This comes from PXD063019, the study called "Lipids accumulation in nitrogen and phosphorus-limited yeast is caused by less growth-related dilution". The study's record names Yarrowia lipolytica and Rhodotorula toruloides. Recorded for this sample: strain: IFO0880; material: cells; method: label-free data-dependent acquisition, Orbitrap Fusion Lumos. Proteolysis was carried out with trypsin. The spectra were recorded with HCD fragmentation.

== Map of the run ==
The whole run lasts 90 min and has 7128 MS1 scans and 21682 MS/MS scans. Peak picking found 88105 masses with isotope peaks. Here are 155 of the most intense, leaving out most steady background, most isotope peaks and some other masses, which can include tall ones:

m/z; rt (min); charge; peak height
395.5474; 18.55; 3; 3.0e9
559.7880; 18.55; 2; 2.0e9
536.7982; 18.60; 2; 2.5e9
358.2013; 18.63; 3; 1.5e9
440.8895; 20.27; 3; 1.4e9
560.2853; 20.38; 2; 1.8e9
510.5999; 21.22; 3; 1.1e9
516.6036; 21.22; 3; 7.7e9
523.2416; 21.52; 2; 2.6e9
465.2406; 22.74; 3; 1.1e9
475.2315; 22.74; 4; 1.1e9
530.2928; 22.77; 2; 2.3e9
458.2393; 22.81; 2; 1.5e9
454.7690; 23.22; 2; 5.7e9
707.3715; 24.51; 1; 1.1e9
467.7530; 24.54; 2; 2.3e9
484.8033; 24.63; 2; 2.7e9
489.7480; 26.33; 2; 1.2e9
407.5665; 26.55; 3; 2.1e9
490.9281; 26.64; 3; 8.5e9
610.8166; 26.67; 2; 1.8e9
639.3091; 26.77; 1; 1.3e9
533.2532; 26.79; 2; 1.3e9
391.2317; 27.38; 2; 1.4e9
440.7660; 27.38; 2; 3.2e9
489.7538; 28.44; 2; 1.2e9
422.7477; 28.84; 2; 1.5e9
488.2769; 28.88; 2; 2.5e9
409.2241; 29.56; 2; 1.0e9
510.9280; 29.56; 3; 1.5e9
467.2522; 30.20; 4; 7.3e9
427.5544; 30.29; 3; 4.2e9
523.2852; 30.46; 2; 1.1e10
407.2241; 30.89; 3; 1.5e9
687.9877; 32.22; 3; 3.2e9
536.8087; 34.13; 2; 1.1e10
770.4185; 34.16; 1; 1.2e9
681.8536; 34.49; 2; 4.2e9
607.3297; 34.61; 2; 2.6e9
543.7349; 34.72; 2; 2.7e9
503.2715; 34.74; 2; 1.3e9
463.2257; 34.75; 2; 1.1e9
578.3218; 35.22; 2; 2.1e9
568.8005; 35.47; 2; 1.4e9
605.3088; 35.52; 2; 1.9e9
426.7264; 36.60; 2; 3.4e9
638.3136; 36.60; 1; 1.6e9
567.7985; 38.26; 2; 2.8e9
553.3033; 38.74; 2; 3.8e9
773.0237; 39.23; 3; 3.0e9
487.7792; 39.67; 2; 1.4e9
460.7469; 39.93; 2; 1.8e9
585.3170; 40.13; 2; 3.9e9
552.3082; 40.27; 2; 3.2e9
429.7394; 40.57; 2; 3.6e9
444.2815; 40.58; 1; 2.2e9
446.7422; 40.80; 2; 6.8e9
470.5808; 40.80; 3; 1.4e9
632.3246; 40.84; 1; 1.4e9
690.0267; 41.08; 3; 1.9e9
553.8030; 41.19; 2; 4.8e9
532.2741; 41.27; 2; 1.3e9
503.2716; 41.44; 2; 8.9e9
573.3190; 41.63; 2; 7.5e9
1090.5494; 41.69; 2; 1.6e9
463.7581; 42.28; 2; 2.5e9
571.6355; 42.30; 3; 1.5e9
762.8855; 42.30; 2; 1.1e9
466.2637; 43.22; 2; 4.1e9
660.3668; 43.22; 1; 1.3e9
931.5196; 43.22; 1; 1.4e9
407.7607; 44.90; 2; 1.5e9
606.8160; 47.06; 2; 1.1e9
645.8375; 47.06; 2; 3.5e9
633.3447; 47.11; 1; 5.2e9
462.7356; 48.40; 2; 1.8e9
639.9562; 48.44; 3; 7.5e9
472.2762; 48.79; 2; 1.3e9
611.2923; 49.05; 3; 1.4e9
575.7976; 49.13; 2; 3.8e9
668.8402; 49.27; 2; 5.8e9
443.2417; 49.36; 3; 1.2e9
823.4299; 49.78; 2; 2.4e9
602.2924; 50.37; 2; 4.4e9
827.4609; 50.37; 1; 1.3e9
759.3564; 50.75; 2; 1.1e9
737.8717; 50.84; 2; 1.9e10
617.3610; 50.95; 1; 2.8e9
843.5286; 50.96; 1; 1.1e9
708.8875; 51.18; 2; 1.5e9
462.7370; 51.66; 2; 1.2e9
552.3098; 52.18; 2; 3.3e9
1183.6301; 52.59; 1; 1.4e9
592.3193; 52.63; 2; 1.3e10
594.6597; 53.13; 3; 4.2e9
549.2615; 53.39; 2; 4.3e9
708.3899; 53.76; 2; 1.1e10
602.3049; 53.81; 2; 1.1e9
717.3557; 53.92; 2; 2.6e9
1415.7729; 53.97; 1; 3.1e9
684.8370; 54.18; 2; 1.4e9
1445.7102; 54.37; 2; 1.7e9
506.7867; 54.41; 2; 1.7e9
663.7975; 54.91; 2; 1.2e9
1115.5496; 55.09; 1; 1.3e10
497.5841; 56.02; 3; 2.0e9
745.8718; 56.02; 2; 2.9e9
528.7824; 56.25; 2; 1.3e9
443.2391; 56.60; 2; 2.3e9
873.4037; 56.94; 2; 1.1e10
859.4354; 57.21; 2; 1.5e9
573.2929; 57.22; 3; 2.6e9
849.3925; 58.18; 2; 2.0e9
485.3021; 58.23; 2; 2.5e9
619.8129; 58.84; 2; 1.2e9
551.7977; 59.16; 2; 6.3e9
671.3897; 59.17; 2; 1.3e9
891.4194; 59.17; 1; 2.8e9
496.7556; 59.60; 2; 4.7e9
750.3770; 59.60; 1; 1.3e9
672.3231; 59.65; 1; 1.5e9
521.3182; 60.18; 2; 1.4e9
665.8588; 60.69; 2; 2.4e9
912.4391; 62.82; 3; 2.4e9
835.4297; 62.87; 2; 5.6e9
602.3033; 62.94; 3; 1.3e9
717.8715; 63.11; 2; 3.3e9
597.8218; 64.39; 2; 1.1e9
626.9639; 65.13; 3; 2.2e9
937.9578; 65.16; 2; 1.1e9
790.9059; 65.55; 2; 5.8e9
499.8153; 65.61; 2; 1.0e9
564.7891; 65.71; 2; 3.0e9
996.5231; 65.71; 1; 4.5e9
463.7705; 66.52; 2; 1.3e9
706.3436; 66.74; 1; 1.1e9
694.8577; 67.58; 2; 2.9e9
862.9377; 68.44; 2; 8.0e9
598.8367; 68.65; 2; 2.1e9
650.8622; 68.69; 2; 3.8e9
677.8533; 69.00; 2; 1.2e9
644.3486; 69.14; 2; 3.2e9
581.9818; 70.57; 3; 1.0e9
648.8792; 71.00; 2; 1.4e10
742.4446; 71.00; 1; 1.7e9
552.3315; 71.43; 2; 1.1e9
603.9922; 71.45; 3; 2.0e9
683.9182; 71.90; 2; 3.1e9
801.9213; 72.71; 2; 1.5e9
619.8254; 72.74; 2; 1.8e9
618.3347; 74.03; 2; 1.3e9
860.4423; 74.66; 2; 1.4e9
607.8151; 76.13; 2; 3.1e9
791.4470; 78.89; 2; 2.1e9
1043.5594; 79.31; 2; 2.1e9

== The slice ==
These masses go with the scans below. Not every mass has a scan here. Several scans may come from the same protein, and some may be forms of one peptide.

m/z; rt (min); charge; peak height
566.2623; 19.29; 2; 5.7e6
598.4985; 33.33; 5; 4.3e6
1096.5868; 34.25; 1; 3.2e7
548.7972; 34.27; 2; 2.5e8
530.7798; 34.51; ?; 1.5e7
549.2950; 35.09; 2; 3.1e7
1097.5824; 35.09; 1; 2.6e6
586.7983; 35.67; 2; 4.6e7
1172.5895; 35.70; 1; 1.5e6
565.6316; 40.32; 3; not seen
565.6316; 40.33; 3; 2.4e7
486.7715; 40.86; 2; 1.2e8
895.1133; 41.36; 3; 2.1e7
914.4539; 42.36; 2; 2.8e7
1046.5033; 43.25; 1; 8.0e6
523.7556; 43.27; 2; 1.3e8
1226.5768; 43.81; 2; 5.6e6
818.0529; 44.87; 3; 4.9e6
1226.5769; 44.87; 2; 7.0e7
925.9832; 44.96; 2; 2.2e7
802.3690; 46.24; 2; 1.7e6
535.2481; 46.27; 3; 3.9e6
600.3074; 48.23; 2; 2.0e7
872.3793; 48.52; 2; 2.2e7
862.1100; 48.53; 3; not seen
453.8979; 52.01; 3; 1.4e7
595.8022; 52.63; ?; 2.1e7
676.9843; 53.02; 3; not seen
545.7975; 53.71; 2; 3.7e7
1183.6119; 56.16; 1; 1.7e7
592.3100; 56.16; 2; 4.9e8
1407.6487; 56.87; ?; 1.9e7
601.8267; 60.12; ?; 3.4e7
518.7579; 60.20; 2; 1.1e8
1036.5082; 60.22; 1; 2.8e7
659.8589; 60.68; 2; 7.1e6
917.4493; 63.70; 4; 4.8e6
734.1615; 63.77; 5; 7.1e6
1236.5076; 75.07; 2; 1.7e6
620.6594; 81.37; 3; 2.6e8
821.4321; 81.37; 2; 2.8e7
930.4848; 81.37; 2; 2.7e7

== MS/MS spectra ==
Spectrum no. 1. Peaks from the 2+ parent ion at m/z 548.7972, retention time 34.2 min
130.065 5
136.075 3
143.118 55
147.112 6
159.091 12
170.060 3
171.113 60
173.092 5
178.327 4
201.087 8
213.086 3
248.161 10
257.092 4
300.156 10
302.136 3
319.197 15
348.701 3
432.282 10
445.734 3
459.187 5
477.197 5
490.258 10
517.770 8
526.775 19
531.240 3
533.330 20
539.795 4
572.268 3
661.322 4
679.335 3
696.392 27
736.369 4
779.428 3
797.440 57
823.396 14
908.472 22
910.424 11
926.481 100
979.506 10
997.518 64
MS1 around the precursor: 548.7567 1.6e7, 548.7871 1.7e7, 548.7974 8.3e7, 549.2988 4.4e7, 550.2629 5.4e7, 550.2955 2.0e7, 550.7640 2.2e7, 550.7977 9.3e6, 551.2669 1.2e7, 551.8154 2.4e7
What each peak is:
  147.112 y1 +K
  248.161 y2 +T
  319.197 y3 +A
  432.282 y4 +L
  533.330 y5 +T
  696.392 y6 +Y
  348.701 y6^2
  797.440 y7 +T
  926.481 y8 +E
  997.518 y9 +A
  171.113 b2 +VA
  300.156 b3 +E
  779.428 y7-18
  908.472 y8-18
  979.506 y9-18
  490.258 y9-18^2
  143.118 a2
  539.795 precursor-18^2
  173.092 AT internal
  201.087 AE internal
  302.136 AET internal
  136.075 immonium Y
Peptide call: VAETYTLATK
Estimated probability: 0.99

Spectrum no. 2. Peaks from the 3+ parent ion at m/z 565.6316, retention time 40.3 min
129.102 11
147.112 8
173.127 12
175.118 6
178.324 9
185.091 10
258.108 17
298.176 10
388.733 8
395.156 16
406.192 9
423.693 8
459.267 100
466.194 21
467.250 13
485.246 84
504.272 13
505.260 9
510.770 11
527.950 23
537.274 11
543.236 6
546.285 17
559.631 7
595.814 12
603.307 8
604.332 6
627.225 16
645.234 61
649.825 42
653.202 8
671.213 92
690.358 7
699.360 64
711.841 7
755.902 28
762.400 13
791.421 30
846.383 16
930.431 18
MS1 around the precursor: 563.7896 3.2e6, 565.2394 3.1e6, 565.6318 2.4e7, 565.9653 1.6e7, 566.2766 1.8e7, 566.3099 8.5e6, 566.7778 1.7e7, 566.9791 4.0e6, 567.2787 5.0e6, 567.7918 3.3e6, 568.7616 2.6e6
What each peak is:
  147.112 y1 +K
  406.192 y4 +SGD
  505.260 y5 +V
  604.332 y6 +V
  762.400 y8 +SA
  649.825 y12^2
  699.360 y13^2 +V
  755.902 y14^2 +L
  504.272 y14^3
  791.421 y15^2 +A
  527.950 y15^3
  185.091 b2 +(+42.01)-AA
  298.176 b3 +L
  467.250 b8^2
  510.770 b9^2 +S
  546.285 b10^2 +A
  595.814 b11^2 +V
  129.102 y1-18
  690.358 y13-18^2
  537.274 b10-18^2
  559.631 precursor-18^3
Peptide call: (+42.01)-AALVNRHESAVVSGDK
Estimated probability: 0.99

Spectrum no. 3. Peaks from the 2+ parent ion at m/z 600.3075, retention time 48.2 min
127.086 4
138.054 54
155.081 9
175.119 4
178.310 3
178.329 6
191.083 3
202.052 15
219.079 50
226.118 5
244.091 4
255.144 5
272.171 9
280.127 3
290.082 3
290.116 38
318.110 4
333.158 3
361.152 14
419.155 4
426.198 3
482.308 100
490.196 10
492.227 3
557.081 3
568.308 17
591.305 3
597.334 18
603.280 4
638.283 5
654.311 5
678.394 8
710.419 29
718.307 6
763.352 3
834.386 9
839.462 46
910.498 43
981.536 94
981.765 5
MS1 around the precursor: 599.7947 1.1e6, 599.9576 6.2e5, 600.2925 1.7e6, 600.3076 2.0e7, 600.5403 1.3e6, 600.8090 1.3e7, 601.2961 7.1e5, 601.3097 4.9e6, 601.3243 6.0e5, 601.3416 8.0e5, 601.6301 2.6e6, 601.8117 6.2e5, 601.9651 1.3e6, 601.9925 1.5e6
What each peak is:
  175.119 y1 +R
  272.171 y2 +P
  482.308 y4 +PL
  597.334 y5 +D
  710.419 y6 +I
  839.462 y7 +E
  910.498 y8 +A
  981.536 y9 +A
  219.079 b2 +AM(+15.99)
  290.116 b3 +A
  361.152 b4 +A
  490.196 b5 +E
  603.280 b6 +I
  718.307 b7 +D
  255.144 y2-17
  155.081 b2-64
  226.118 b3-64
  426.198 b5-64
  654.311 b7-64
  191.083 a2
  333.158 a4
  568.308 precursor-64^2
  591.305 precursor-18^2
Peptide call: AM(+15.99)AAEIDPLPR
Estimated probability: 0.99

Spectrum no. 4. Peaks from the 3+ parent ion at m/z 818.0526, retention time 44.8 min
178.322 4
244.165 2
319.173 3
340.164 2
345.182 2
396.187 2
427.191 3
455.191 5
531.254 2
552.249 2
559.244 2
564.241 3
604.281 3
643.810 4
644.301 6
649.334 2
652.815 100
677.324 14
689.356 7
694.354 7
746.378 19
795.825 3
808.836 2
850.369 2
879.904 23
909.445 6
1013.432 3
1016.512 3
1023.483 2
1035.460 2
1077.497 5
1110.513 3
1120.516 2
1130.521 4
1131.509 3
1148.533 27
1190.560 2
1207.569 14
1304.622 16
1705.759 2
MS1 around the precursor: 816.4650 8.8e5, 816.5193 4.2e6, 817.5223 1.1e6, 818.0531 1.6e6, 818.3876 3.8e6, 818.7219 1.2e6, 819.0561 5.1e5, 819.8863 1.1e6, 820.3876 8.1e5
What each peak is:
  319.173 y3 +GSR
  689.356 y7
  345.182 y7^2
  746.378 y8 +G
  909.445 y9 +Y
  1023.483 y10 +N
  1110.513 y11 +S
  1207.569 y12 +P
  1304.622 y13 +P
  652.815 y13^2
  879.904 y19^2
  694.354 b7
  1077.497 b12
  1148.533 b13 +A
  643.810 y13-18^2
  644.301 y13-17^2
  564.241 b6-17
  677.324 b7-17
  1130.521 b13-18
  1131.509 b13-17
  340.164 PQN internal
  396.187 PPSN internal
  427.191 SPQN internal
  455.191 PN(+0.98)GGGA internal
Peptide call: GPSPQNIPN(+0.98)GGGAPPSNYGPSSVGSR
Estimated probability: 0.85

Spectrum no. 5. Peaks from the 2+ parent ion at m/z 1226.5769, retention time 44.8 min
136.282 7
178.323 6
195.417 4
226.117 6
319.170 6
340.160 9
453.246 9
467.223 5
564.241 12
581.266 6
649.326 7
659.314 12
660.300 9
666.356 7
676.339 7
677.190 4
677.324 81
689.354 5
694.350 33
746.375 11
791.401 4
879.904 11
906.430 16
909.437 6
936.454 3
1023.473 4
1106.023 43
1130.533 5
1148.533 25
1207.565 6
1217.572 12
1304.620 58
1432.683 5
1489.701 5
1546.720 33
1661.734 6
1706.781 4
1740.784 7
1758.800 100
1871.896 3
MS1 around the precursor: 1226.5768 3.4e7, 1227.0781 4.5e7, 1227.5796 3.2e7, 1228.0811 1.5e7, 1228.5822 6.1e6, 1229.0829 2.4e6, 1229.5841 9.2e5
The same neutral mass as scan 4, at another charge and at about the same time. Shared peaks include that scan's y3, y7, y8, y9, y10, y12, y13 and y19^2.
What each peak is:
  319.170 y3 +GSR
  689.354 y7
  746.375 y8 +G
  909.437 y9 +Y
  1023.473 y10 +N
  1207.565 y12 +PS
  1304.620 y13 +P
  1432.683 y15 +GA
  1489.701 y16 +G
  1546.720 y17 +G
  1661.734 y18 +N(+0.98)
  1758.800 y19 +P
  879.904 y19^2
  1871.896 y20 +I
  936.454 y20^2
  1106.023 y23^2 +PQN
  467.223 b5
  581.266 b6 +N
  694.350 b7 +I
  791.401 b8 +P
  906.430 b9 +N(+0.98)
  1148.533 b13
  1706.781 b18
  1740.784 y19-18
  564.241 b6-17
  676.339 b7-18
  677.324 b7-17
  1130.533 b13-18
  666.356 a7
  1217.572 precursor-18^2
  226.117 PQ internal
  340.160 PQN internal
  453.246 PQNI internal
Peptide call: GPSPQNIPN(+0.98)GGGAPPSNYGPSSVGSR
Estimated probability: 0.99

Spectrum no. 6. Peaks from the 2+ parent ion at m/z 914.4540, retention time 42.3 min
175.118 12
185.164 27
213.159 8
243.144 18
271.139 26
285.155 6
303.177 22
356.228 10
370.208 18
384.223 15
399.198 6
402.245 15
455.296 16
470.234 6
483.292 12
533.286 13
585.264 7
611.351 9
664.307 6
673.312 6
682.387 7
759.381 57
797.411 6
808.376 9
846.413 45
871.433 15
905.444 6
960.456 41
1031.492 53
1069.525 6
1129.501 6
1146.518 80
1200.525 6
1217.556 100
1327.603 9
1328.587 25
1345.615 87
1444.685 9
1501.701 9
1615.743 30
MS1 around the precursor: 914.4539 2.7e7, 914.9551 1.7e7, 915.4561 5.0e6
What each peak is:
  175.118 y1 +R
  303.177 y2 +Q
  402.245 y3 +V
  533.286 y4 +M
  759.381 y6 +PE
  846.413 y7 +S
  960.456 y8 +N
  1031.492 y9 +A
  1146.518 y10 +D
  1217.556 y11 +A
  1345.615 y12 +Q
  673.312 y12^2
  1444.685 y13 +V
  1501.701 y14 +G
  1615.743 y16 +GG
  808.376 y16^2
  213.159 b2 +VI
  384.223 b5 +GGG
  483.292 b6 +V
  611.351 b7 +Q
  682.387 b8 +A
  797.411 b9 +D
  1069.525 b12 +ANS
  1129.501 y10-17
  1200.525 y11-17
  1327.603 y12-18
  1328.587 y12-17
  664.307 y12-18^2
  185.164 a2
  356.228 a5
  455.296 a6
  905.444 precursor-18^2
  271.139 GGGV internal
  285.155 GVQ internal
Peptide call: VIGGGVQADANSPEMVQR
Estimated probability: 0.99

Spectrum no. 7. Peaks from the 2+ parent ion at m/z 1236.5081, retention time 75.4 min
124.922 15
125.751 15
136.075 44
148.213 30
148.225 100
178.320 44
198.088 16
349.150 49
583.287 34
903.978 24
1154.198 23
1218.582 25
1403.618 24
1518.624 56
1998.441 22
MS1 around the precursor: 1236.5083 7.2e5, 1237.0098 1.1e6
What each peak is:
  583.287 y5
  1518.624 y12
  349.150 b3 +NAY
  136.075 immonium Y
Peptide call: NAYYTC(+125.05)IDC(+125.05)NTTFEGTSYR
Estimated probability: 0.60

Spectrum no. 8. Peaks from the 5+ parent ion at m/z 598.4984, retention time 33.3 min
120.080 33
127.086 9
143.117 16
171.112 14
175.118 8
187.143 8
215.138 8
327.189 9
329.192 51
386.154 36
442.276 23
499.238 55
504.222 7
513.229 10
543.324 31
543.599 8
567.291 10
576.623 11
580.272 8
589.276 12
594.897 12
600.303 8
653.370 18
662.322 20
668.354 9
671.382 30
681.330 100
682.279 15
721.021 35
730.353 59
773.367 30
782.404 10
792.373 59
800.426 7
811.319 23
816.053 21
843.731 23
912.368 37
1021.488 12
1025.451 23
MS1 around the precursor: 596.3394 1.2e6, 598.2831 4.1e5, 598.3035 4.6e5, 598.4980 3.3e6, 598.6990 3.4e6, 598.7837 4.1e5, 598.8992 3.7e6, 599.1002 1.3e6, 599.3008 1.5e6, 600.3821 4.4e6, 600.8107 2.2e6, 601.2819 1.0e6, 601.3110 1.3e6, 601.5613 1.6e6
What each peak is:
  175.118 y1 +R
  329.192 y3 +GP
  442.276 y4 +L
  543.324 y5 +T
  671.382 y7 +GA
  800.426 y8 +E
  543.599 b15^3
  576.623 b16^3 +V
  600.303 b17^3 +A
  662.322 b19^3 +GE
  1021.488 b20^2 +G
  681.330 b20^3
  730.353 b21^3 +F
  773.367 b22^3 +E
  792.373 b23^3 +G
  816.053 b24^3 +A
  653.370 y7-18
  327.189 y7-18^2
  127.086 a2
  594.897 precursor-18^5
  143.117 VA-28 internal
  171.112 VA internal
  187.143 TL-28 internal
  215.138 TL internal
  120.080 immonium F
Peptide call: GPPGERDESRKPGQHVAGEGFEGATLGPR
Estimated probability: 0.90

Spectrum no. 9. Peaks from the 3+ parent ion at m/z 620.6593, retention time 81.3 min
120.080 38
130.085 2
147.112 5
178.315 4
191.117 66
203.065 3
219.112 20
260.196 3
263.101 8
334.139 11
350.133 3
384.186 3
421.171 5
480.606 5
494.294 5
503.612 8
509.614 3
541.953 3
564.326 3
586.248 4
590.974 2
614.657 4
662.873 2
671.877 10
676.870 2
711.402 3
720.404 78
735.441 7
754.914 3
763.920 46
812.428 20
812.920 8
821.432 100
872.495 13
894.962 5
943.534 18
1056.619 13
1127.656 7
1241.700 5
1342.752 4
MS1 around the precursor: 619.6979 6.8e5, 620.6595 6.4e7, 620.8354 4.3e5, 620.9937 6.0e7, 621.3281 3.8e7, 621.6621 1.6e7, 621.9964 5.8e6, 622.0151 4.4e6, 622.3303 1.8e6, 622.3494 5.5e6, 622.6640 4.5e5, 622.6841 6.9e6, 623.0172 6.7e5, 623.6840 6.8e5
What each peak is:
  147.112 y1 +K
  260.196 y2 +I
  494.294 y4 +SF
  735.441 y6 +IQ
  872.495 y7 +H
  943.534 y8 +A
  1056.619 y9 +L
  1127.656 y10 +A
  564.326 y10^2
  1241.700 y11 +N
  1342.752 y12 +T
  671.877 y12^2
  720.404 y13^2 +P
  763.920 y14^2 +S
  509.614 y14^3
  821.432 y15^2 +D
  894.962 y16^2 +F
  219.112 b2 +AF
  334.139 b3 +D
  421.171 b4 +S
  130.085 y1-17
  662.873 y12-18^2
  711.402 y13-18^2
  754.914 y14-18^2
  812.428 y15-18^2
  812.920 y15-17^2
  191.117 a2
  614.657 precursor-18^3
  203.065 DS internal
  263.101 FD internal
  350.133 FDS internal
  384.186 PTNA internal
  120.080 immonium F
Peptide call: AFDSPTNALAHIQSFIK
Estimated probability: 0.99

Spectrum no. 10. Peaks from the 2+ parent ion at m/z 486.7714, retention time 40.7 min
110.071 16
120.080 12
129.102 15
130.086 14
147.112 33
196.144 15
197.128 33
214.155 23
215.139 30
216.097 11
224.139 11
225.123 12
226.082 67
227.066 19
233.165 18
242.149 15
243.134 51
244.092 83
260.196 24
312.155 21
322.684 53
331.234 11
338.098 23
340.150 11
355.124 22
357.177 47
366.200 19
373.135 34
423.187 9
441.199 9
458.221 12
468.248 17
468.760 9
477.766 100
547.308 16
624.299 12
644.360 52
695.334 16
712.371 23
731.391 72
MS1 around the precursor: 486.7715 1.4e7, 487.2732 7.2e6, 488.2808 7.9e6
What each peak is:
  147.112 y1 +K
  260.196 y2 +L
  331.234 y3 +A
  547.308 y5 +TD
  644.360 y6 +P
  322.684 y6^2
  731.391 y7 +S
  366.200 y7^2
  242.149 b2 +QL
  129.102 y1-18
  130.086 y1-17
  224.139 b2-18
  225.123 b2-17
  312.155 b3-17
  624.299 b6-18
  695.334 b7-18
  214.155 a2
  477.766 precursor-18^2
Peptide call: QLSPTDALK
Estimated probability: 0.98

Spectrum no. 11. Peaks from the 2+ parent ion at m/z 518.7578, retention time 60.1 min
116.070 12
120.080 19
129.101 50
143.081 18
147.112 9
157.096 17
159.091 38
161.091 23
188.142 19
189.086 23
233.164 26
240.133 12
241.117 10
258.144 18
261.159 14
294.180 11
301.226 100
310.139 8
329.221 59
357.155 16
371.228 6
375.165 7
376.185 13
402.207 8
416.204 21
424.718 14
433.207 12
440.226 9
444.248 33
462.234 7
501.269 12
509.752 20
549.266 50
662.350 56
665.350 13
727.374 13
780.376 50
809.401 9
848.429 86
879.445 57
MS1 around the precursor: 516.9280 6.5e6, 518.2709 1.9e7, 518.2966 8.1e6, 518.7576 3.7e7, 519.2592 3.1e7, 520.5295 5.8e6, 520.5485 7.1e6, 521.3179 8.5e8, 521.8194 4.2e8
What each peak is:
  147.112 y1 +K
  462.234 y3 +WE
  549.266 y4 +S
  662.350 y5 +L
  848.429 y6 +W
  424.718 y6^2
  189.086 b2 +ST
  375.165 b3 +W
  129.101 y1-18
  258.144 y2-18
  416.204 y6-17^2
  357.155 b3-18
  161.091 a2
  509.752 precursor-18^2
  159.091 immonium W
Peptide call: STWLSWEK
Estimated probability: 0.99

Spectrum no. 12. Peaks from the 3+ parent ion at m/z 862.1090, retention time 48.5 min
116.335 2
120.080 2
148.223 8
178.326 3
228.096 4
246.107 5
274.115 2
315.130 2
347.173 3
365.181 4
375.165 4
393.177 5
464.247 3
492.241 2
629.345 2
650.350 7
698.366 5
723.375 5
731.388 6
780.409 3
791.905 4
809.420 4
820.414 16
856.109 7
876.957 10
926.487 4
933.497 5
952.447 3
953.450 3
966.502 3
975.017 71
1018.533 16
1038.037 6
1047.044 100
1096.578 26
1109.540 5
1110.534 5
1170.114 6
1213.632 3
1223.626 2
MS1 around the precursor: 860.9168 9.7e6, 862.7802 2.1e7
What each peak is:
  933.497 y9
  629.345 y12^2 +PAR
  723.375 y14^2 +GM
  791.905 y15^2 +H
  820.414 y16^2 +G
  876.957 y17^2 +L
  926.487 y18^2 +V
  975.017 y19^2 +P
  1018.533 y20^2 +S
  1047.044 y21^2 +G
  1096.578 y22^2 +V
  1170.114 y23^2 +F
  780.409 y23^3
  1213.632 y24^2 +S
  809.420 y24^3
  246.107 b3 +TGS
  393.177 b4 +F
  492.241 b5 +V
  966.502 y19-17^2
  1038.037 y21-18^2
  228.096 b3-18
  375.165 b4-18
  365.181 a4
  464.247 a5
  856.109 precursor-18^3
  120.080 immonium F
Peptide call: TGSFVGSPVLGHGMPARPPPQQGGPR
Estimated probability: 0.99

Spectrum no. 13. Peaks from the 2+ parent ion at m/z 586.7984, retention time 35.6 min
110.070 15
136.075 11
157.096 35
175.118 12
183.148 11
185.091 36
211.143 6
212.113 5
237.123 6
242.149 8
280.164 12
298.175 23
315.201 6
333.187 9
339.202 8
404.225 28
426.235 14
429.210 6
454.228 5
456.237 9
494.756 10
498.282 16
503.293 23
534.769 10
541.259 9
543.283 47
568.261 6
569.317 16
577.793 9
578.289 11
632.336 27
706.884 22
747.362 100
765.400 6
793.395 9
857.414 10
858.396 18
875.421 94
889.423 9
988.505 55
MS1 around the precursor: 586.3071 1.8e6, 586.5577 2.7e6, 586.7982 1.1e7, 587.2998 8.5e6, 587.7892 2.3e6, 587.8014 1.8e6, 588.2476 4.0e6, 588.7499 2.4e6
What each peak is:
  175.118 y1 +R
  333.187 y3 +SA
  404.225 y4 +A
  503.293 y5 +V
  632.336 y6 +E
  747.362 y7 +D
  875.421 y8 +Q
  988.505 y9 +L
  494.756 y9^2
  543.283 y10^2 +P
  185.091 b2 +SP
  298.175 b3 +L
  426.235 b4 +Q
  541.259 b5 +D
  857.414 y8-18
  858.396 y8-17
  429.210 y8-18^2
  534.769 y10-17^2
  280.164 b3-18
  157.096 a2
  577.793 precursor-18^2
  578.289 precursor-17^2
  183.148 PL-28 internal
  211.143 PL internal
  242.149 LQ internal
  339.202 PLQ internal
  454.228 PLQD internal
Peptide call: SPLQDEVASAR
Estimated probability: 0.99

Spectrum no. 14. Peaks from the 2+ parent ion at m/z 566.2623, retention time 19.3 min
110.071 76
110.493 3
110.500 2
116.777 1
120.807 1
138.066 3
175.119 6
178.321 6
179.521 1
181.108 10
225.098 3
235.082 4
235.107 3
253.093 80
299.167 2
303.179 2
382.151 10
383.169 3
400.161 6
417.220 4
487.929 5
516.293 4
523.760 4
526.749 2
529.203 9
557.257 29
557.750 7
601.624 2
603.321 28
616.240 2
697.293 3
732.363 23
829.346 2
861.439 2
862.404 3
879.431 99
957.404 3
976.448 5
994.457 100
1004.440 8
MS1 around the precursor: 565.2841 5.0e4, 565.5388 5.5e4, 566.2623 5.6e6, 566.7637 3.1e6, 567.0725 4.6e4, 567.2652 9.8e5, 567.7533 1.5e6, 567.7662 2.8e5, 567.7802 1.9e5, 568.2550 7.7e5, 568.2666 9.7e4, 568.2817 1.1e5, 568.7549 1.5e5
What each peak is:
  175.119 y1 +R
  303.179 y2 +Q
  417.220 y3 +N
  516.293 y4 +V
  603.321 y5 +S
  732.363 y6 +E
  879.431 y7 +F
  994.457 y8 +D
  253.093 b2 +HD
  400.161 b3 +F
  529.203 b4 +E
  616.240 b5 +S
  829.346 b7 +VN
  957.404 b8 +Q
  862.404 y7-17
  976.448 y8-18
  235.082 b2-18
  382.151 b3-18
  697.293 b6-18
  225.098 a2
  557.257 precursor-18^2
  557.750 precursor-17^2
  110.071 immonium H
Peptide call: HDFESVNQR
Estimated probability: 0.99

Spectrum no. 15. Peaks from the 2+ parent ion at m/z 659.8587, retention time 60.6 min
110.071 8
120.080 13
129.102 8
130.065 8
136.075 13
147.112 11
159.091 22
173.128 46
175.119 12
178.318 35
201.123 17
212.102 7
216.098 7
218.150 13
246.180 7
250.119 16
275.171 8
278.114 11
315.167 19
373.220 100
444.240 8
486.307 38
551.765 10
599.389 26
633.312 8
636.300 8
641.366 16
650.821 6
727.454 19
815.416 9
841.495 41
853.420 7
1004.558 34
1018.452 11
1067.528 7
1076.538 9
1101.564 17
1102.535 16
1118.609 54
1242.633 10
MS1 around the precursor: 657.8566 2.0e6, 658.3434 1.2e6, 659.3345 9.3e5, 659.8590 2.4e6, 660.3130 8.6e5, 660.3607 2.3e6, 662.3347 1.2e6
What each peak is: no assignments
Peptide call: unknown

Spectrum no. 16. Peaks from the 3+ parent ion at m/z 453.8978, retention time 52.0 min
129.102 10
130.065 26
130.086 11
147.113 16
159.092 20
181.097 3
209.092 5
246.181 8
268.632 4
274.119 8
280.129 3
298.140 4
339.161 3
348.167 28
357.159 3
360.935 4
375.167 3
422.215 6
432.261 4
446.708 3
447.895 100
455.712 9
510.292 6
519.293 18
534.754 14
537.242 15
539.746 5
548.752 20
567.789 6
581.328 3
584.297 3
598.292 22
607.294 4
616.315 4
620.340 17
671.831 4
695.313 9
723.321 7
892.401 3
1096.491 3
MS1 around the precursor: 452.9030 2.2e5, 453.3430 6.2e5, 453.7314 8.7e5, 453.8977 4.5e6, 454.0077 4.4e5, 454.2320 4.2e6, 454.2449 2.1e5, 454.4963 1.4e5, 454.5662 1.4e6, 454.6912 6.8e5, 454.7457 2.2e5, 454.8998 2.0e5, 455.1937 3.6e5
What each peak is:
  147.113 y1 +K
  246.181 y2 +V
  432.261 y3 +W
  519.293 y4 +S
  620.340 y5 +T
  567.789 y9^2
  616.315 y10^2 +P
  607.294 b10^2
  129.102 y1-18
  130.086 y1-17
  209.092 b2-17
  422.215 b4-17
  537.242 b5-17
  268.632 b5-18^2
  723.321 b6-17
  455.712 b8-18^2
  1096.491 b9-18
  548.752 b9-18^2
  447.895 precursor-18^3
  274.119 SW internal
  375.167 WTS internal
  159.092 immonium W
Peptide call: QPGRDWTSWVK
Estimated probability: 0.99

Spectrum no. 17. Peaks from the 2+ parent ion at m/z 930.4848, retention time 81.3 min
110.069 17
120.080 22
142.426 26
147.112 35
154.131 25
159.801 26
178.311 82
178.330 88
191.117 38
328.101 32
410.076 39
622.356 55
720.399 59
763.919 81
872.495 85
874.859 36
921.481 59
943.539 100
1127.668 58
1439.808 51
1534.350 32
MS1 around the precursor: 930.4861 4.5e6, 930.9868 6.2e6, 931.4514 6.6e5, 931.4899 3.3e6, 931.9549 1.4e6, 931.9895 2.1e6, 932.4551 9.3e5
The same neutral mass as scan 9, in a different charge state and at about the same time. Recurring here: scan 9's y1, y7, y8, y10, y13^2 and y14^2.
What each peak is:
  147.112 y1 +K
  622.356 y5
  872.495 y7 +HI
  943.539 y8 +A
  1127.668 y10 +AL
  1439.808 y13 +PTN
  720.399 y13^2
  763.919 y14^2 +S
  191.117 a2
  921.481 precursor-18^2
  110.069 immonium H
  120.080 immonium F
Peptide call: AFDSPTNALAHIQSFIK
Estimated probability: 0.90

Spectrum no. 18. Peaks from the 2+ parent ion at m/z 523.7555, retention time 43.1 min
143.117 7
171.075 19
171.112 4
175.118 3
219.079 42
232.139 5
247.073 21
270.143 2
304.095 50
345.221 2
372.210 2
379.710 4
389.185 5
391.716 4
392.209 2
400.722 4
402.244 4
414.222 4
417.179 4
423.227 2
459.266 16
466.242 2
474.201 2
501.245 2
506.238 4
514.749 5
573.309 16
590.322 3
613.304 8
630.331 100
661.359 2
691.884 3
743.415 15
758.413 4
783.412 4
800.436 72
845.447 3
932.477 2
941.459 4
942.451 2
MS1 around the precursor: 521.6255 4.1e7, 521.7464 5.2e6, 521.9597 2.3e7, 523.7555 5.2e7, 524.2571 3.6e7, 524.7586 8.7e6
What each peak is:
  175.118 y1 +R
  232.139 y2 +G
  345.221 y3 +L
  402.244 y4 +G
  459.266 y5 +G
  573.309 y6 +N
  630.331 y7 +G
  743.415 y8 +L
  372.210 y8^2
  800.436 y9 +G
  400.722 y9^2
  466.242 y10^2 +M
  247.073 b2 +DM
  304.095 b3 +G
  417.179 b4 +L
  474.201 b5 +G
  613.304 y7-17
  783.412 y9-17
  392.209 y9-17^2
  219.079 a2
  389.185 a4
  514.749 precursor-18^2
  143.117 GL-28 internal
  171.112 GL internal
Peptide call: DMGLGNGGLGR
Estimated probability: 0.99

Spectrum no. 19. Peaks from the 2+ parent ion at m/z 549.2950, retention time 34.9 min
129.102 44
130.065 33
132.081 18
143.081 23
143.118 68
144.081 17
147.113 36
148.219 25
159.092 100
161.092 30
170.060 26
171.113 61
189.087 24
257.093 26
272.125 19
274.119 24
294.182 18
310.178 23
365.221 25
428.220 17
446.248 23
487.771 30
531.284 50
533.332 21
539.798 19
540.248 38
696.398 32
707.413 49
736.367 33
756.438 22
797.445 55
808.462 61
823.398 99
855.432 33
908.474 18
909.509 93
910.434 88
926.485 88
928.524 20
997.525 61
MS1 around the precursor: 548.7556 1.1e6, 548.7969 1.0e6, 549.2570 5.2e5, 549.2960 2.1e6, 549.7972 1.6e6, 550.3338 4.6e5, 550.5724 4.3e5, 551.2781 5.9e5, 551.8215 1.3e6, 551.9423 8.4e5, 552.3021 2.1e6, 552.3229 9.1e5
What each peak is:
  147.113 y1 +K
  533.332 y5
  696.398 y6 +Y
  797.445 y7 +T
  926.485 y8 +E
  997.525 y9 +A
  171.113 b2 +VA
  129.102 y1-18
  908.474 y8-18
  143.118 a2
  539.798 precursor-18^2
Peptide call: VAETYTLATK selected as M+1
Estimated probability: 0.90

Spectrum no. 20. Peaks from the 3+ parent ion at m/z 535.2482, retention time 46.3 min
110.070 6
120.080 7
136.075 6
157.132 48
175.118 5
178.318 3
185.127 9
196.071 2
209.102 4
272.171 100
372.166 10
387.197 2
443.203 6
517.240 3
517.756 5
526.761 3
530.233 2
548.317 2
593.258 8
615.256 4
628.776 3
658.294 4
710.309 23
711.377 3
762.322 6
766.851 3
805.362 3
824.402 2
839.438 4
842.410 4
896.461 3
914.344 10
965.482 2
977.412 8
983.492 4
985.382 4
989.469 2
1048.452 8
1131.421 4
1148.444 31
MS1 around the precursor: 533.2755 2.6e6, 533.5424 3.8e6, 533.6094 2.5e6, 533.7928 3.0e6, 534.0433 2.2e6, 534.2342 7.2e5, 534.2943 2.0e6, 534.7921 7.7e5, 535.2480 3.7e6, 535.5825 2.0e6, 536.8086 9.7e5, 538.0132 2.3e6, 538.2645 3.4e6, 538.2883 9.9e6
What each peak is:
  175.118 y1 +R
  272.171 y2 +P
  387.197 y3 +D
  615.256 y4 +C(+125.05)
  762.322 y5 +F
  977.412 y7 +SQ
  1048.452 y8 +A
  593.258 y9^2 +H
  628.776 y10^2 +A
  710.309 y11^2 +Y
  766.851 y12^2 +I
  185.127 b2 +AI
  842.410 b8
  989.469 b9 +F
  824.402 b8-18
  157.132 a2
  209.102 AH internal
  372.166 YAH internal
  443.203 YAHA internal
  110.070 immonium H
  120.080 immonium F
  136.075 immonium Y
Peptide call: AIYAHASQFC(+125.05)DPR
Estimated probability: 0.99

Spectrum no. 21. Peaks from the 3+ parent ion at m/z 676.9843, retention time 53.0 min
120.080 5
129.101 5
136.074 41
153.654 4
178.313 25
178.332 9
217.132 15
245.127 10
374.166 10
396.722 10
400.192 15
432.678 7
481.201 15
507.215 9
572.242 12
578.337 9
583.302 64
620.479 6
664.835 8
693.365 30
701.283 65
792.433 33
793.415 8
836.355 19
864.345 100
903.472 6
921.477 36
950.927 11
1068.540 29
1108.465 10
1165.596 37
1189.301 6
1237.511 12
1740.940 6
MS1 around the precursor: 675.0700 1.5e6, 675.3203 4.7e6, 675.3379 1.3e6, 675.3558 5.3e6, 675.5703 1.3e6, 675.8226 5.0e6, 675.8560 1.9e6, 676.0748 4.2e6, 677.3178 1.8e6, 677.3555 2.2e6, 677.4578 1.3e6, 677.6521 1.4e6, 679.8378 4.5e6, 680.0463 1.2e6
What each peak is: no assignments
Peptide call: no confident match

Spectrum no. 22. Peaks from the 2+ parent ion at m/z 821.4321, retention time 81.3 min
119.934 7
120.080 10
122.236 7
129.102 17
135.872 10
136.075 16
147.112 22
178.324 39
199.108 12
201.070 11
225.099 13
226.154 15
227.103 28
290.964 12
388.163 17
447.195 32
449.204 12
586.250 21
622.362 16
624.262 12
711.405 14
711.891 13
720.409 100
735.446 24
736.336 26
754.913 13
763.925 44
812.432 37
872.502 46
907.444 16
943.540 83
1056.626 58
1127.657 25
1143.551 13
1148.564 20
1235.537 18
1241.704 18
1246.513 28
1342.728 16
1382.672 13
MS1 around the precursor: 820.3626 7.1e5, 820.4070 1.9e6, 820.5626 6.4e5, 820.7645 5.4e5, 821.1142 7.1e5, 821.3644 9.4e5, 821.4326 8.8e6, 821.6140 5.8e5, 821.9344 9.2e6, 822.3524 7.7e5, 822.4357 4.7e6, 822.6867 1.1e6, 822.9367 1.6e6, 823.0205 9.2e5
Compared with scan 17, this peptide measures about 218.11 Da lighter. The two peak together, so the shorter may have broken off the longer in the ion source. Recurring here: that scan's y1, y5, y7, y8, y10, y13^2 and y14^2.
What each peak is:
  147.112 y1 +K
  622.362 y5
  735.446 y6 +I
  872.502 y7 +H
  943.540 y8 +A
  1056.626 y9 +L
  1127.657 y10 +A
  1241.704 y11 +N
  1342.728 y12 +T
  720.409 y13^2 +P
  763.925 y14^2 +S
  586.250 b6
  907.444 b9 +LAH
  1148.564 b11 +IQ
  1382.672 b13 +SF
  129.102 y1-18
  711.405 y13-18^2
  711.891 y13-17^2
  754.913 y14-18^2
  812.432 precursor-18^2
  199.108 PT internal
  120.080 immonium F
Peptide call: DSPTNALAHIQSFIK
Estimated probability: 0.99

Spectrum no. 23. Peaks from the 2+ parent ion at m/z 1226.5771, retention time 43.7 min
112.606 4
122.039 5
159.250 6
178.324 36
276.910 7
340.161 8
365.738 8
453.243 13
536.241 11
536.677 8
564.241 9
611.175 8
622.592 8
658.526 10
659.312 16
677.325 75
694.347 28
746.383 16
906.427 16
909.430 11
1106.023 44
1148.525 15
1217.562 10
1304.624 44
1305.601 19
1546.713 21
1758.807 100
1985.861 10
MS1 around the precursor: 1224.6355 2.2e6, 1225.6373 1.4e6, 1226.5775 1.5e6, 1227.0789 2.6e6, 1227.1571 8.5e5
Same precursor as scan 5. The peaks in common include scan 5's b9, b13, y8, y9, y13, y17, y19 and y23^2.
What each peak is:
  746.383 y8
  909.430 y9 +Y
  1304.624 y13
  1546.713 y17
  1758.807 y19 +PN(+0.98)
  1106.023 y23^2
  694.347 b7
  906.427 b9 +PN(+0.98)
  1148.525 b13
  564.241 b6-17
  677.325 b7-17
  1217.562 precursor-18^2
  340.161 PQN internal
  453.243 PQNI internal
Peptide call: GPSPQNIPN(+0.98)GGGAPPSNYGPSSVGSR
Estimated probability: 0.60

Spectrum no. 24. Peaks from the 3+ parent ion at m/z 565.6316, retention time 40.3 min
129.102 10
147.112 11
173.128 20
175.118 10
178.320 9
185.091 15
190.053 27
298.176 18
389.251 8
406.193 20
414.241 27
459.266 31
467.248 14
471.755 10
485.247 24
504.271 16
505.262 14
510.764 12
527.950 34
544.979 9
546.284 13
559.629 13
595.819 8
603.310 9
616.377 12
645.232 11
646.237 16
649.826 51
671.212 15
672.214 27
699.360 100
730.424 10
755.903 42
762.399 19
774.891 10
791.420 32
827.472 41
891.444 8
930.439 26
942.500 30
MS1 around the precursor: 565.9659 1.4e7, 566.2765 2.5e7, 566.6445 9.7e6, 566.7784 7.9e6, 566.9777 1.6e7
Same precursor as scan 2 and at about the same time. The peaks in common include that scan's y5, y8, y12^2, y13^2, y14^2, y14^3, y15^2 and y15^3.
What each peak is:
  147.112 y1 +K
  406.193 y4 +SGD
  505.262 y5 +V
  762.399 y8 +SAV
  891.444 y9 +E
  649.826 y12^2 +NRH
  699.360 y13^2 +V
  755.903 y14^2 +L
  504.271 y14^3
  791.420 y15^2 +A
  527.950 y15^3
  185.091 b2 +(+42.01)-AA
  298.176 b3 +L
  467.248 b8^2
  510.764 b9^2 +S
  546.284 b10^2 +A
  595.819 b11^2 +V
  774.891 b15^2
  129.102 y1-18
  559.629 precursor-18^3
Peptide call: (+42.01)-AALVNRHESAVVSGDK
Estimated probability: 0.99

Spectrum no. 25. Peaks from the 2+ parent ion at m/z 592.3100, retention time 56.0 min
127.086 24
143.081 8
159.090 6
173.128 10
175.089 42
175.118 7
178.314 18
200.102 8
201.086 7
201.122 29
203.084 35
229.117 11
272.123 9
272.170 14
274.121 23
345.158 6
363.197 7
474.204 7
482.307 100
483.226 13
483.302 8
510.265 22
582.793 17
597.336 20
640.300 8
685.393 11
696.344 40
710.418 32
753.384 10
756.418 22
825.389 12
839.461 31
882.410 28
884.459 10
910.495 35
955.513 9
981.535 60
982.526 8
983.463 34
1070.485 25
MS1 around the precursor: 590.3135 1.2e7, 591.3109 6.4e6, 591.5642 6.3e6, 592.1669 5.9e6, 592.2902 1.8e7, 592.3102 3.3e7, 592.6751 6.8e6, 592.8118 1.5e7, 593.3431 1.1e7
Compared with scan 3, the neutral mass is about 16.00 Da lighter. Recurring here: that scan's y1, y2, y4, y5, y6, y7, y8 and y9. Shifted by that mass: that scan's b2 to 203.084, b3 to 274.121, b4 to 345.158, b5 to 474.204.
What each peak is:
  175.118 y1 +R
  272.170 y2 +P
  482.307 y4 +PL
  597.336 y5 +D
  710.418 y6 +I
  839.461 y7 +E
  910.495 y8 +A
  981.535 y9 +A
  203.084 b2 +AM
  274.121 b3 +A
  345.158 b4 +A
  474.204 b5 +E
  175.089 a2
  143.081 AA internal
  201.086 AE internal
  229.117 ID internal
  272.123 AAE internal
Peptide call: AMAAEIDPLPR
Estimated probability: 0.99
Probable second peptide in the scan: LSTGEWFTSR/2 at m/z 592.29, with b2 201.122, y3 363.197, y4 510.265, y5 696.344, y6 825.389, y7 882.410, y9 1070.485

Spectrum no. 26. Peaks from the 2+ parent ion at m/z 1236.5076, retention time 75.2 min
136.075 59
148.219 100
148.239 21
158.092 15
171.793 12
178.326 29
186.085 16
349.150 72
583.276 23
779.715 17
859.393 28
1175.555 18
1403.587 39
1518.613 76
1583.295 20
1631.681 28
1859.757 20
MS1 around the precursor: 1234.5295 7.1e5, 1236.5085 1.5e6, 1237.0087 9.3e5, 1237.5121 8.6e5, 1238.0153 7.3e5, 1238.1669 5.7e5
What each peak is:
  583.276 y5
  859.393 y7 +FE
  1403.587 y11
  1518.613 y12 +D
  1631.681 y13 +I
  1859.757 y14 +C(+125.05)
  186.085 b2 +NA
  349.150 b3 +Y
  158.092 a2
  136.075 immonium Y
Peptide call: NAYYTC(+125.05)IDC(+125.05)NTTFEGTSYR
Estimated probability: 0.99

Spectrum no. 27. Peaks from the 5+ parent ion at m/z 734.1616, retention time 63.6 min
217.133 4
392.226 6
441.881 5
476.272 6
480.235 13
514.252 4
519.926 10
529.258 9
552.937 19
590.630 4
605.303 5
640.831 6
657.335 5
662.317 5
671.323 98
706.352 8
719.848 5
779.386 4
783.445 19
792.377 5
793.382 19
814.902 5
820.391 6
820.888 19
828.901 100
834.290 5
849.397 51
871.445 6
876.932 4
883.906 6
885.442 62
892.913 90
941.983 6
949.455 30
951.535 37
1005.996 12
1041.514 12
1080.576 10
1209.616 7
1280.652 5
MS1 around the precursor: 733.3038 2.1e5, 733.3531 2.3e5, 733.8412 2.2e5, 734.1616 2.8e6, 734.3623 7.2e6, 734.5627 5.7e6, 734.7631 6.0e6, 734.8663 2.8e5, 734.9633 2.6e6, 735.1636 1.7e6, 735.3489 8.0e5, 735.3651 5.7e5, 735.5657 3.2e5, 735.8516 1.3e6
What each peak is:
  783.445 y7
  392.226 y7^2
  951.535 y9 +PA
  476.272 y9^2
  1080.576 y10 +E
  1209.616 y11 +E
  1280.652 y12 +A
  640.831 y12^2
  706.352 y13^2 +M
  792.377 y15^2 +GD
  820.888 y16^2 +G
  849.397 y17^2 +G
  892.913 y18^2 +S
  949.455 y19^2 +L
  1005.996 y20^2 +L
  1041.514 y21^2 +A
  671.323 b12^2
  719.848 b13^2 +P
  480.235 b13^3
  793.382 b14^2 +F
  529.258 b14^3
  828.901 b15^2 +A
  552.937 b15^3
  885.442 b16^2 +L
  590.630 b16^3
  941.983 b17^2 +L
  657.335 b18^3 +S
  883.906 y18-18^2
  662.317 b12-18^2
  820.391 b15-17^2
  876.932 b16-17^2
Peptide call: KQEESRPSTPSNPFALLSGGGDMAEEPAPASQRPK
Estimated probability: 0.90

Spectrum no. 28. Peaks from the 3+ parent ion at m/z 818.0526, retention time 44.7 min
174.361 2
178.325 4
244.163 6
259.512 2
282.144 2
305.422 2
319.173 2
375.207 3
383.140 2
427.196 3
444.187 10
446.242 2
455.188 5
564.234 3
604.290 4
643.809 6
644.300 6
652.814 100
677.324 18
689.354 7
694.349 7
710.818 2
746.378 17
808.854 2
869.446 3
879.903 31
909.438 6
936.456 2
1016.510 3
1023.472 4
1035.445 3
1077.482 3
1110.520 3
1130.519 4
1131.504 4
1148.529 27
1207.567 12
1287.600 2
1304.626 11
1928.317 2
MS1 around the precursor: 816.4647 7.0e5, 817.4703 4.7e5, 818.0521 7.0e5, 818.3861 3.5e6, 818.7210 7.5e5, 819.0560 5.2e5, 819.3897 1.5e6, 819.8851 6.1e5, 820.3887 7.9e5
Same precursor as scan 4 and at about the same time. The peaks in common include that scan's y8, y9, y10, y11, y12, y13, y13^2 and y19^2.
What each peak is:
  319.173 y3 +GSR
  689.354 y7
  746.378 y8 +G
  909.438 y9 +Y
  1023.472 y10 +N
  1110.520 y11 +S
  1207.567 y12 +P
  604.290 y12^2
  1304.626 y13 +P
  652.814 y13^2
  879.903 y19^2
  936.456 y20^2 +I
  694.349 b7
  1077.482 b12
  1148.529 b13 +A
  1287.600 y13-17
  643.809 y13-18^2
  644.300 y13-17^2
  564.234 b6-17
  677.324 b7-17
  1130.519 b13-18
  1131.504 b13-17
  282.144 PSP internal
  455.188 PN(+0.98)GGGA internal
Peptide call: GPSPQNIPN(+0.98)GGGAPPSNYGPSSVGSR
Estimated probability: 0.85

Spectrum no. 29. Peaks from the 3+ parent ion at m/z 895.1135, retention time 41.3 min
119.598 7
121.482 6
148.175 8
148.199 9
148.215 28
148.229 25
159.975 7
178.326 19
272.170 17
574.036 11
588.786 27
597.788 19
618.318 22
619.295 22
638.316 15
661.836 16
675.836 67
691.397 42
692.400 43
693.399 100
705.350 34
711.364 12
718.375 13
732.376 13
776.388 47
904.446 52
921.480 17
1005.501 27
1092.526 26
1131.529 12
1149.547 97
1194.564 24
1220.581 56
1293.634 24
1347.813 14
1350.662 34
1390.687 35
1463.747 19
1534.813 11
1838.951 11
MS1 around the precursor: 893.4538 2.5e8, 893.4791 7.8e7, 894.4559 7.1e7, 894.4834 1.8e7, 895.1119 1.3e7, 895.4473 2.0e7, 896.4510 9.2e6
What each peak is:
  272.170 y2 +PR
  618.318 y6
  705.350 y7 +S
  776.388 y8 +A
  904.446 y9 +Q
  1005.501 y10 +T
  1092.526 y11 +S
  1149.547 y12 +G
  1220.581 y13 +A
  1390.687 y15 +GL
  921.480 b8
  1194.564 b11 +EGS
  597.788 b11^2
  1293.634 b12 +V
  1350.662 b13 +G
  675.836 b13^2
  1463.747 b14 +L
  732.376 b14^2
  1131.529 y12-18
  588.786 b11-18^2
  638.316 b12-18^2
Peptide call: IPVRQPDDEGSVGLAGSTQASGTSTPR
Estimated probability: 0.99

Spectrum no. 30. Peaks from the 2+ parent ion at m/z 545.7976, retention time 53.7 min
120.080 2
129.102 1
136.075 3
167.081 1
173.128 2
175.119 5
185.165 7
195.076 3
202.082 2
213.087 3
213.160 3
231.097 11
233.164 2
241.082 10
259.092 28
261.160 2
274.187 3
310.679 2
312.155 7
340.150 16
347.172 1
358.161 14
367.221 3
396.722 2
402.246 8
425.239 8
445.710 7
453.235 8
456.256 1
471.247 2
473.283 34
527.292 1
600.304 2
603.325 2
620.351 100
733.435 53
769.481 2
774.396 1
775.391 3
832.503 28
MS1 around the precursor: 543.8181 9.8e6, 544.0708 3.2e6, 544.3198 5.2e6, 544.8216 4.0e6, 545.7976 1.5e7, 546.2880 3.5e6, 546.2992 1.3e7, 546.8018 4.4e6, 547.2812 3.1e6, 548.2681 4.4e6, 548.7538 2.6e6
What each peak is:
  175.119 y1 +R
  274.187 y2 +V
  402.246 y3 +Q
  473.283 y4 +A
  620.351 y5 +F
  310.679 y5^2
  733.435 y6 +I
  367.221 y6^2
  832.503 y7 +V
  259.092 b2 +EE
  358.161 b3 +V
  471.247 b4 +I
  456.256 y4-17
  603.325 y5-17
  241.082 b2-18
  340.150 b3-18
  453.235 b4-18
  600.304 b5-18
  231.097 a2
  185.165 VI-28 internal
  213.160 VI internal
  233.164 IF-28 internal
  261.160 IF internal
  347.172 FAQ internal
  120.080 immonium F
Peptide call: EEVIFAQVR
Estimated probability: 0.99

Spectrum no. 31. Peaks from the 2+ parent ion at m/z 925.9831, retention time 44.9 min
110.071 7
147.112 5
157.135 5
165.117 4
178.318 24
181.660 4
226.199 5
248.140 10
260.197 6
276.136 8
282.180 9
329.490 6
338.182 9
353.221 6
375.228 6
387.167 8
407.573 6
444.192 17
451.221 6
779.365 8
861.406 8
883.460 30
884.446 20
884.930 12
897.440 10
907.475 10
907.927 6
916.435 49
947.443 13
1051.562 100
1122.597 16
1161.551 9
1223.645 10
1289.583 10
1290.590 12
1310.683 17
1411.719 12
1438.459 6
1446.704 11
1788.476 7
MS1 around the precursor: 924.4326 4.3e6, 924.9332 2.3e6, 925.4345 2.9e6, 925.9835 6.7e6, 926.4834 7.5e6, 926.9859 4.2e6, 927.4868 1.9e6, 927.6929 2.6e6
What each peak is:
  883.460 y8
  1051.562 y10 +PA
  1122.597 y11 +A
  1223.645 y12 +T
  1310.683 y13 +S
  1411.719 y14 +T
  282.180 b3 +API
  353.221 b4 +A
Peptide call: APIASTSTAPAPPSDAQLR
Estimated probability: 0.90

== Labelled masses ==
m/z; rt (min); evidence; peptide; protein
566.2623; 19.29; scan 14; HDFESVNQR; DNA-directed RNA polymerases I and III subunit RPAC2 (A0A511KAR3)
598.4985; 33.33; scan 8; GPPGERDESRKPGQHVAGEGFEGATLGPR; BY PROTMAP: gi|472587272|gb|EMS24771.1| translation initiation factor eIF-4F [Rhodosporidium toruloides NP11] gi|647401199|emb|CDR47281.1| RHTO0S14e01486g1_1 [Rhodosporidium toruloides] (A0A0K3CEB0)
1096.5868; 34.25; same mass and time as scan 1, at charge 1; VAETYTLATK; Pre-mRNA-splicing factor SYF1 (A0A0K3CGZ9)
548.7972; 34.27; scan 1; VAETYTLATK; Pre-mRNA-splicing factor SYF1 (A0A0K3CGZ9)
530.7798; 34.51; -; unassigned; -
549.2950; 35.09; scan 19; VAETYTLATK selected as M+1; Pre-mRNA-splicing factor SYF1 (A0A0K3CGZ9)
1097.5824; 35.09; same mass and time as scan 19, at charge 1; VAETYTLATK selected as M+1; Pre-mRNA-splicing factor SYF1 (A0A0K3CGZ9)
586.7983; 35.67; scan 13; SPLQDEVASAR; MICOS complex subunit (A0A0K3CTC8)
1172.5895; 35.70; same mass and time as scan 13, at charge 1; SPLQDEVASAR; MICOS complex subunit (A0A0K3CTC8)
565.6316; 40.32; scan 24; (+42.01)-AALVNRHESAVVSGDK; DNA-directed RNA polymerases I and III subunit RPAC2 (A0A511KAR3)
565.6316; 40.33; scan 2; (+42.01)-AALVNRHESAVVSGDK; DNA-directed RNA polymerases I and III subunit RPAC2 (A0A511KAR3)
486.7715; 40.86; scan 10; QLSPTDALK; Proteophosphoglycan ppg4 (A0A0K3CPG4)
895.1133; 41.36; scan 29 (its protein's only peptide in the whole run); IPVRQPDDEGSVGLAGSTQASGTSTPR; DASH complex subunit DAD2 (A0A0K3CHA0) (rests on one peptide)
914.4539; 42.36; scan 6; VIGGGVQADANSPEMVQR; BY PROTMAP: gi|472587272|gb|EMS24771.1| translation initiation factor eIF-4F [Rhodosporidium toruloides NP11] gi|647401199|emb|CDR47281.1| RHTO0S14e01486g1_1 [Rhodosporidium toruloides] (A0A0K3CEB0)
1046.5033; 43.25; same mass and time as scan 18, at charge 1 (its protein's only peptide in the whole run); DMGLGNGGLGR; Alpha-1,4 glucan phosphorylase (A0A0K3CEU2) (rests on one peptide)
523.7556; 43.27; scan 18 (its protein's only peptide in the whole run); DMGLGNGGLGR; Alpha-1,4 glucan phosphorylase (A0A0K3CEU2) (rests on one peptide)
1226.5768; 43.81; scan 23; GPSPQNIPN(+0.98)GGGAPPSNYGPSSVGSR (uncertain); BY PROTMAP: gi|472587272|gb|EMS24771.1| translation initiation factor eIF-4F [Rhodosporidium toruloides NP11] gi|647401199|emb|CDR47281.1| RHTO0S14e01486g1_1 [Rhodosporidium toruloides] (A0A0K3CEB0), if the peptide is right
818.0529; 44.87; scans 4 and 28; GPSPQNIPN(+0.98)GGGAPPSNYGPSSVGSR; BY PROTMAP: gi|472587272|gb|EMS24771.1| translation initiation factor eIF-4F [Rhodosporidium toruloides NP11] gi|647401199|emb|CDR47281.1| RHTO0S14e01486g1_1 [Rhodosporidium toruloides] (A0A0K3CEB0)
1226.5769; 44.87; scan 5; GPSPQNIPN(+0.98)GGGAPPSNYGPSSVGSR; BY PROTMAP: gi|472587272|gb|EMS24771.1| translation initiation factor eIF-4F [Rhodosporidium toruloides NP11] gi|647401199|emb|CDR47281.1| RHTO0S14e01486g1_1 [Rhodosporidium toruloides] (A0A0K3CEB0)
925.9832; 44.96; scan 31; APIASTSTAPAPPSDAQLR; BY PROTMAP: gi|472587272|gb|EMS24771.1| translation initiation factor eIF-4F [Rhodosporidium toruloides NP11] gi|647401199|emb|CDR47281.1| RHTO0S14e01486g1_1 [Rhodosporidium toruloides] (A0A0K3CEB0)
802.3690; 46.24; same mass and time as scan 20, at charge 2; AIYAHASQFC(+125.05)DPR; Pre-mRNA-splicing factor SYF1 (A0A0K3CGZ9)
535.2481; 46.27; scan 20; AIYAHASQFC(+125.05)DPR; Pre-mRNA-splicing factor SYF1 (A0A0K3CGZ9)
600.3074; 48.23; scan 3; AM(+15.99)AAEIDPLPR; Heterotrimeric G-protein beta subunit (G-beta, Gpb) (A0A2T0AB34)
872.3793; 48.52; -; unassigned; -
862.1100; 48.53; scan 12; TGSFVGSPVLGHGMPARPPPQQGGPR; BY PROTMAP: gi|472587272|gb|EMS24771.1| translation initiation factor eIF-4F [Rhodosporidium toruloides NP11] gi|647401199|emb|CDR47281.1| RHTO0S14e01486g1_1 [Rhodosporidium toruloides] (A0A0K3CEB0)
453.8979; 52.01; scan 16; QPGRDWTSWVK; Proteophosphoglycan ppg4 (A0A0K3CPG4)
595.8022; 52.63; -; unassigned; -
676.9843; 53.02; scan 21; unassigned; -
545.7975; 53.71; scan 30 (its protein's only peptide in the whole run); EEVIFAQVR; Carbon-nitrogen hydrolase (A0A2S9ZWZ9) (rests on one peptide)
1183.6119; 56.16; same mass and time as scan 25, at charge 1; AMAAEIDPLPR; Heterotrimeric G-protein beta subunit (G-beta, Gpb) (A0A2T0AB34)
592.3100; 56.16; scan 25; AMAAEIDPLPR; Heterotrimeric G-protein beta subunit (G-beta, Gpb) (A0A2T0AB34)
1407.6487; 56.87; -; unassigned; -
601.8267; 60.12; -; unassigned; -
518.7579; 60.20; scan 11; STWLSWEK; MICOS complex subunit (A0A0K3CTC8)
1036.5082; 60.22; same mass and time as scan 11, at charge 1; STWLSWEK; MICOS complex subunit (A0A0K3CTC8)
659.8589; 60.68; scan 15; unassigned; -
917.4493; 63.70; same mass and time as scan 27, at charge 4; KQEESRPSTPSNPFALLSGGGDMAEEPAPASQRPK; BY PROTMAP: gi|472587272|gb|EMS24771.1| translation initiation factor eIF-4F [Rhodosporidium toruloides NP11] gi|647401199|emb|CDR47281.1| RHTO0S14e01486g1_1 [Rhodosporidium toruloides] (A0A0K3CEB0)
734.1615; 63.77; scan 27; KQEESRPSTPSNPFALLSGGGDMAEEPAPASQRPK; BY PROTMAP: gi|472587272|gb|EMS24771.1| translation initiation factor eIF-4F [Rhodosporidium toruloides NP11] gi|647401199|emb|CDR47281.1| RHTO0S14e01486g1_1 [Rhodosporidium toruloides] (A0A0K3CEB0)
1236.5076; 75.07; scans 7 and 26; NAYYTC(+125.05)IDC(+125.05)NTTFEGTSYR; RHTO0S11e05050g1_1 (A0A061B7B8)
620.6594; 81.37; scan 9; AFDSPTNALAHIQSFIK; phosphatidylserine decarboxylase (A0A0K3CT30)
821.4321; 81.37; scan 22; DSPTNALAHIQSFIK; phosphatidylserine decarboxylase (A0A0K3CT30)
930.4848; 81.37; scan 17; AFDSPTNALAHIQSFIK; phosphatidylserine decarboxylase (A0A0K3CT30)

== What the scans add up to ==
- Scans 1, 19 and 20: 2 peptides of Pre-mRNA-splicing factor SYF1 (FGENESH: predicted gene_4.98, A0A0K3CGZ9). These scans cover residues 554-563 and 875-887 of its 1017 residues.
- Scans 2, 14 and 24: 2 peptides of DNA-directed RNA polymerases I and III subunit RPAC2 (Rt10032_c03g1448, A0A511KAR3). These scans cover residues 2-17 and 122-130 of its 171 residues.
- Scans 4, 5, 6, 8, 12, 27, 28 and 31: 6 peptides of BY PROTMAP: gi|472587272|gb|EMS24771.1| translation initiation factor eIF-4F [Rhodosporidium toruloides NP11] gi|647401199|emb|CDR47281.1| RHTO0S14e01486g1_1 [Rhodosporidium toruloides] (FGENESH: predicted gene_2.561, A0A0K3CEB0). These scans cover residues 433-484, 892-910, 1092-1120, 1129-1146 and 1520-1554 of its 1744 residues. Scan 23 may belong here too.
- Scans 9, 17 and 22: 2 peptides of phosphatidylserine decarboxylase (FGENESH: predicted gene_13.57, A0A0K3CT30). These scans cover residues 121-137 of its 371 residues.
- Scans 10 and 16: 2 peptides of Proteophosphoglycan ppg4 (FGENESH: predicted gene_18.31, A0A0K3CPG4). These scans cover residues 304-312 and 343-353 of its 583 residues.
- Scans 11 and 13: 2 peptides of MICOS complex subunit (FGENESH: predicted gene_13.162, A0A0K3CTC8). These scans cover residues 67-77 and 96-103 of its 204 residues.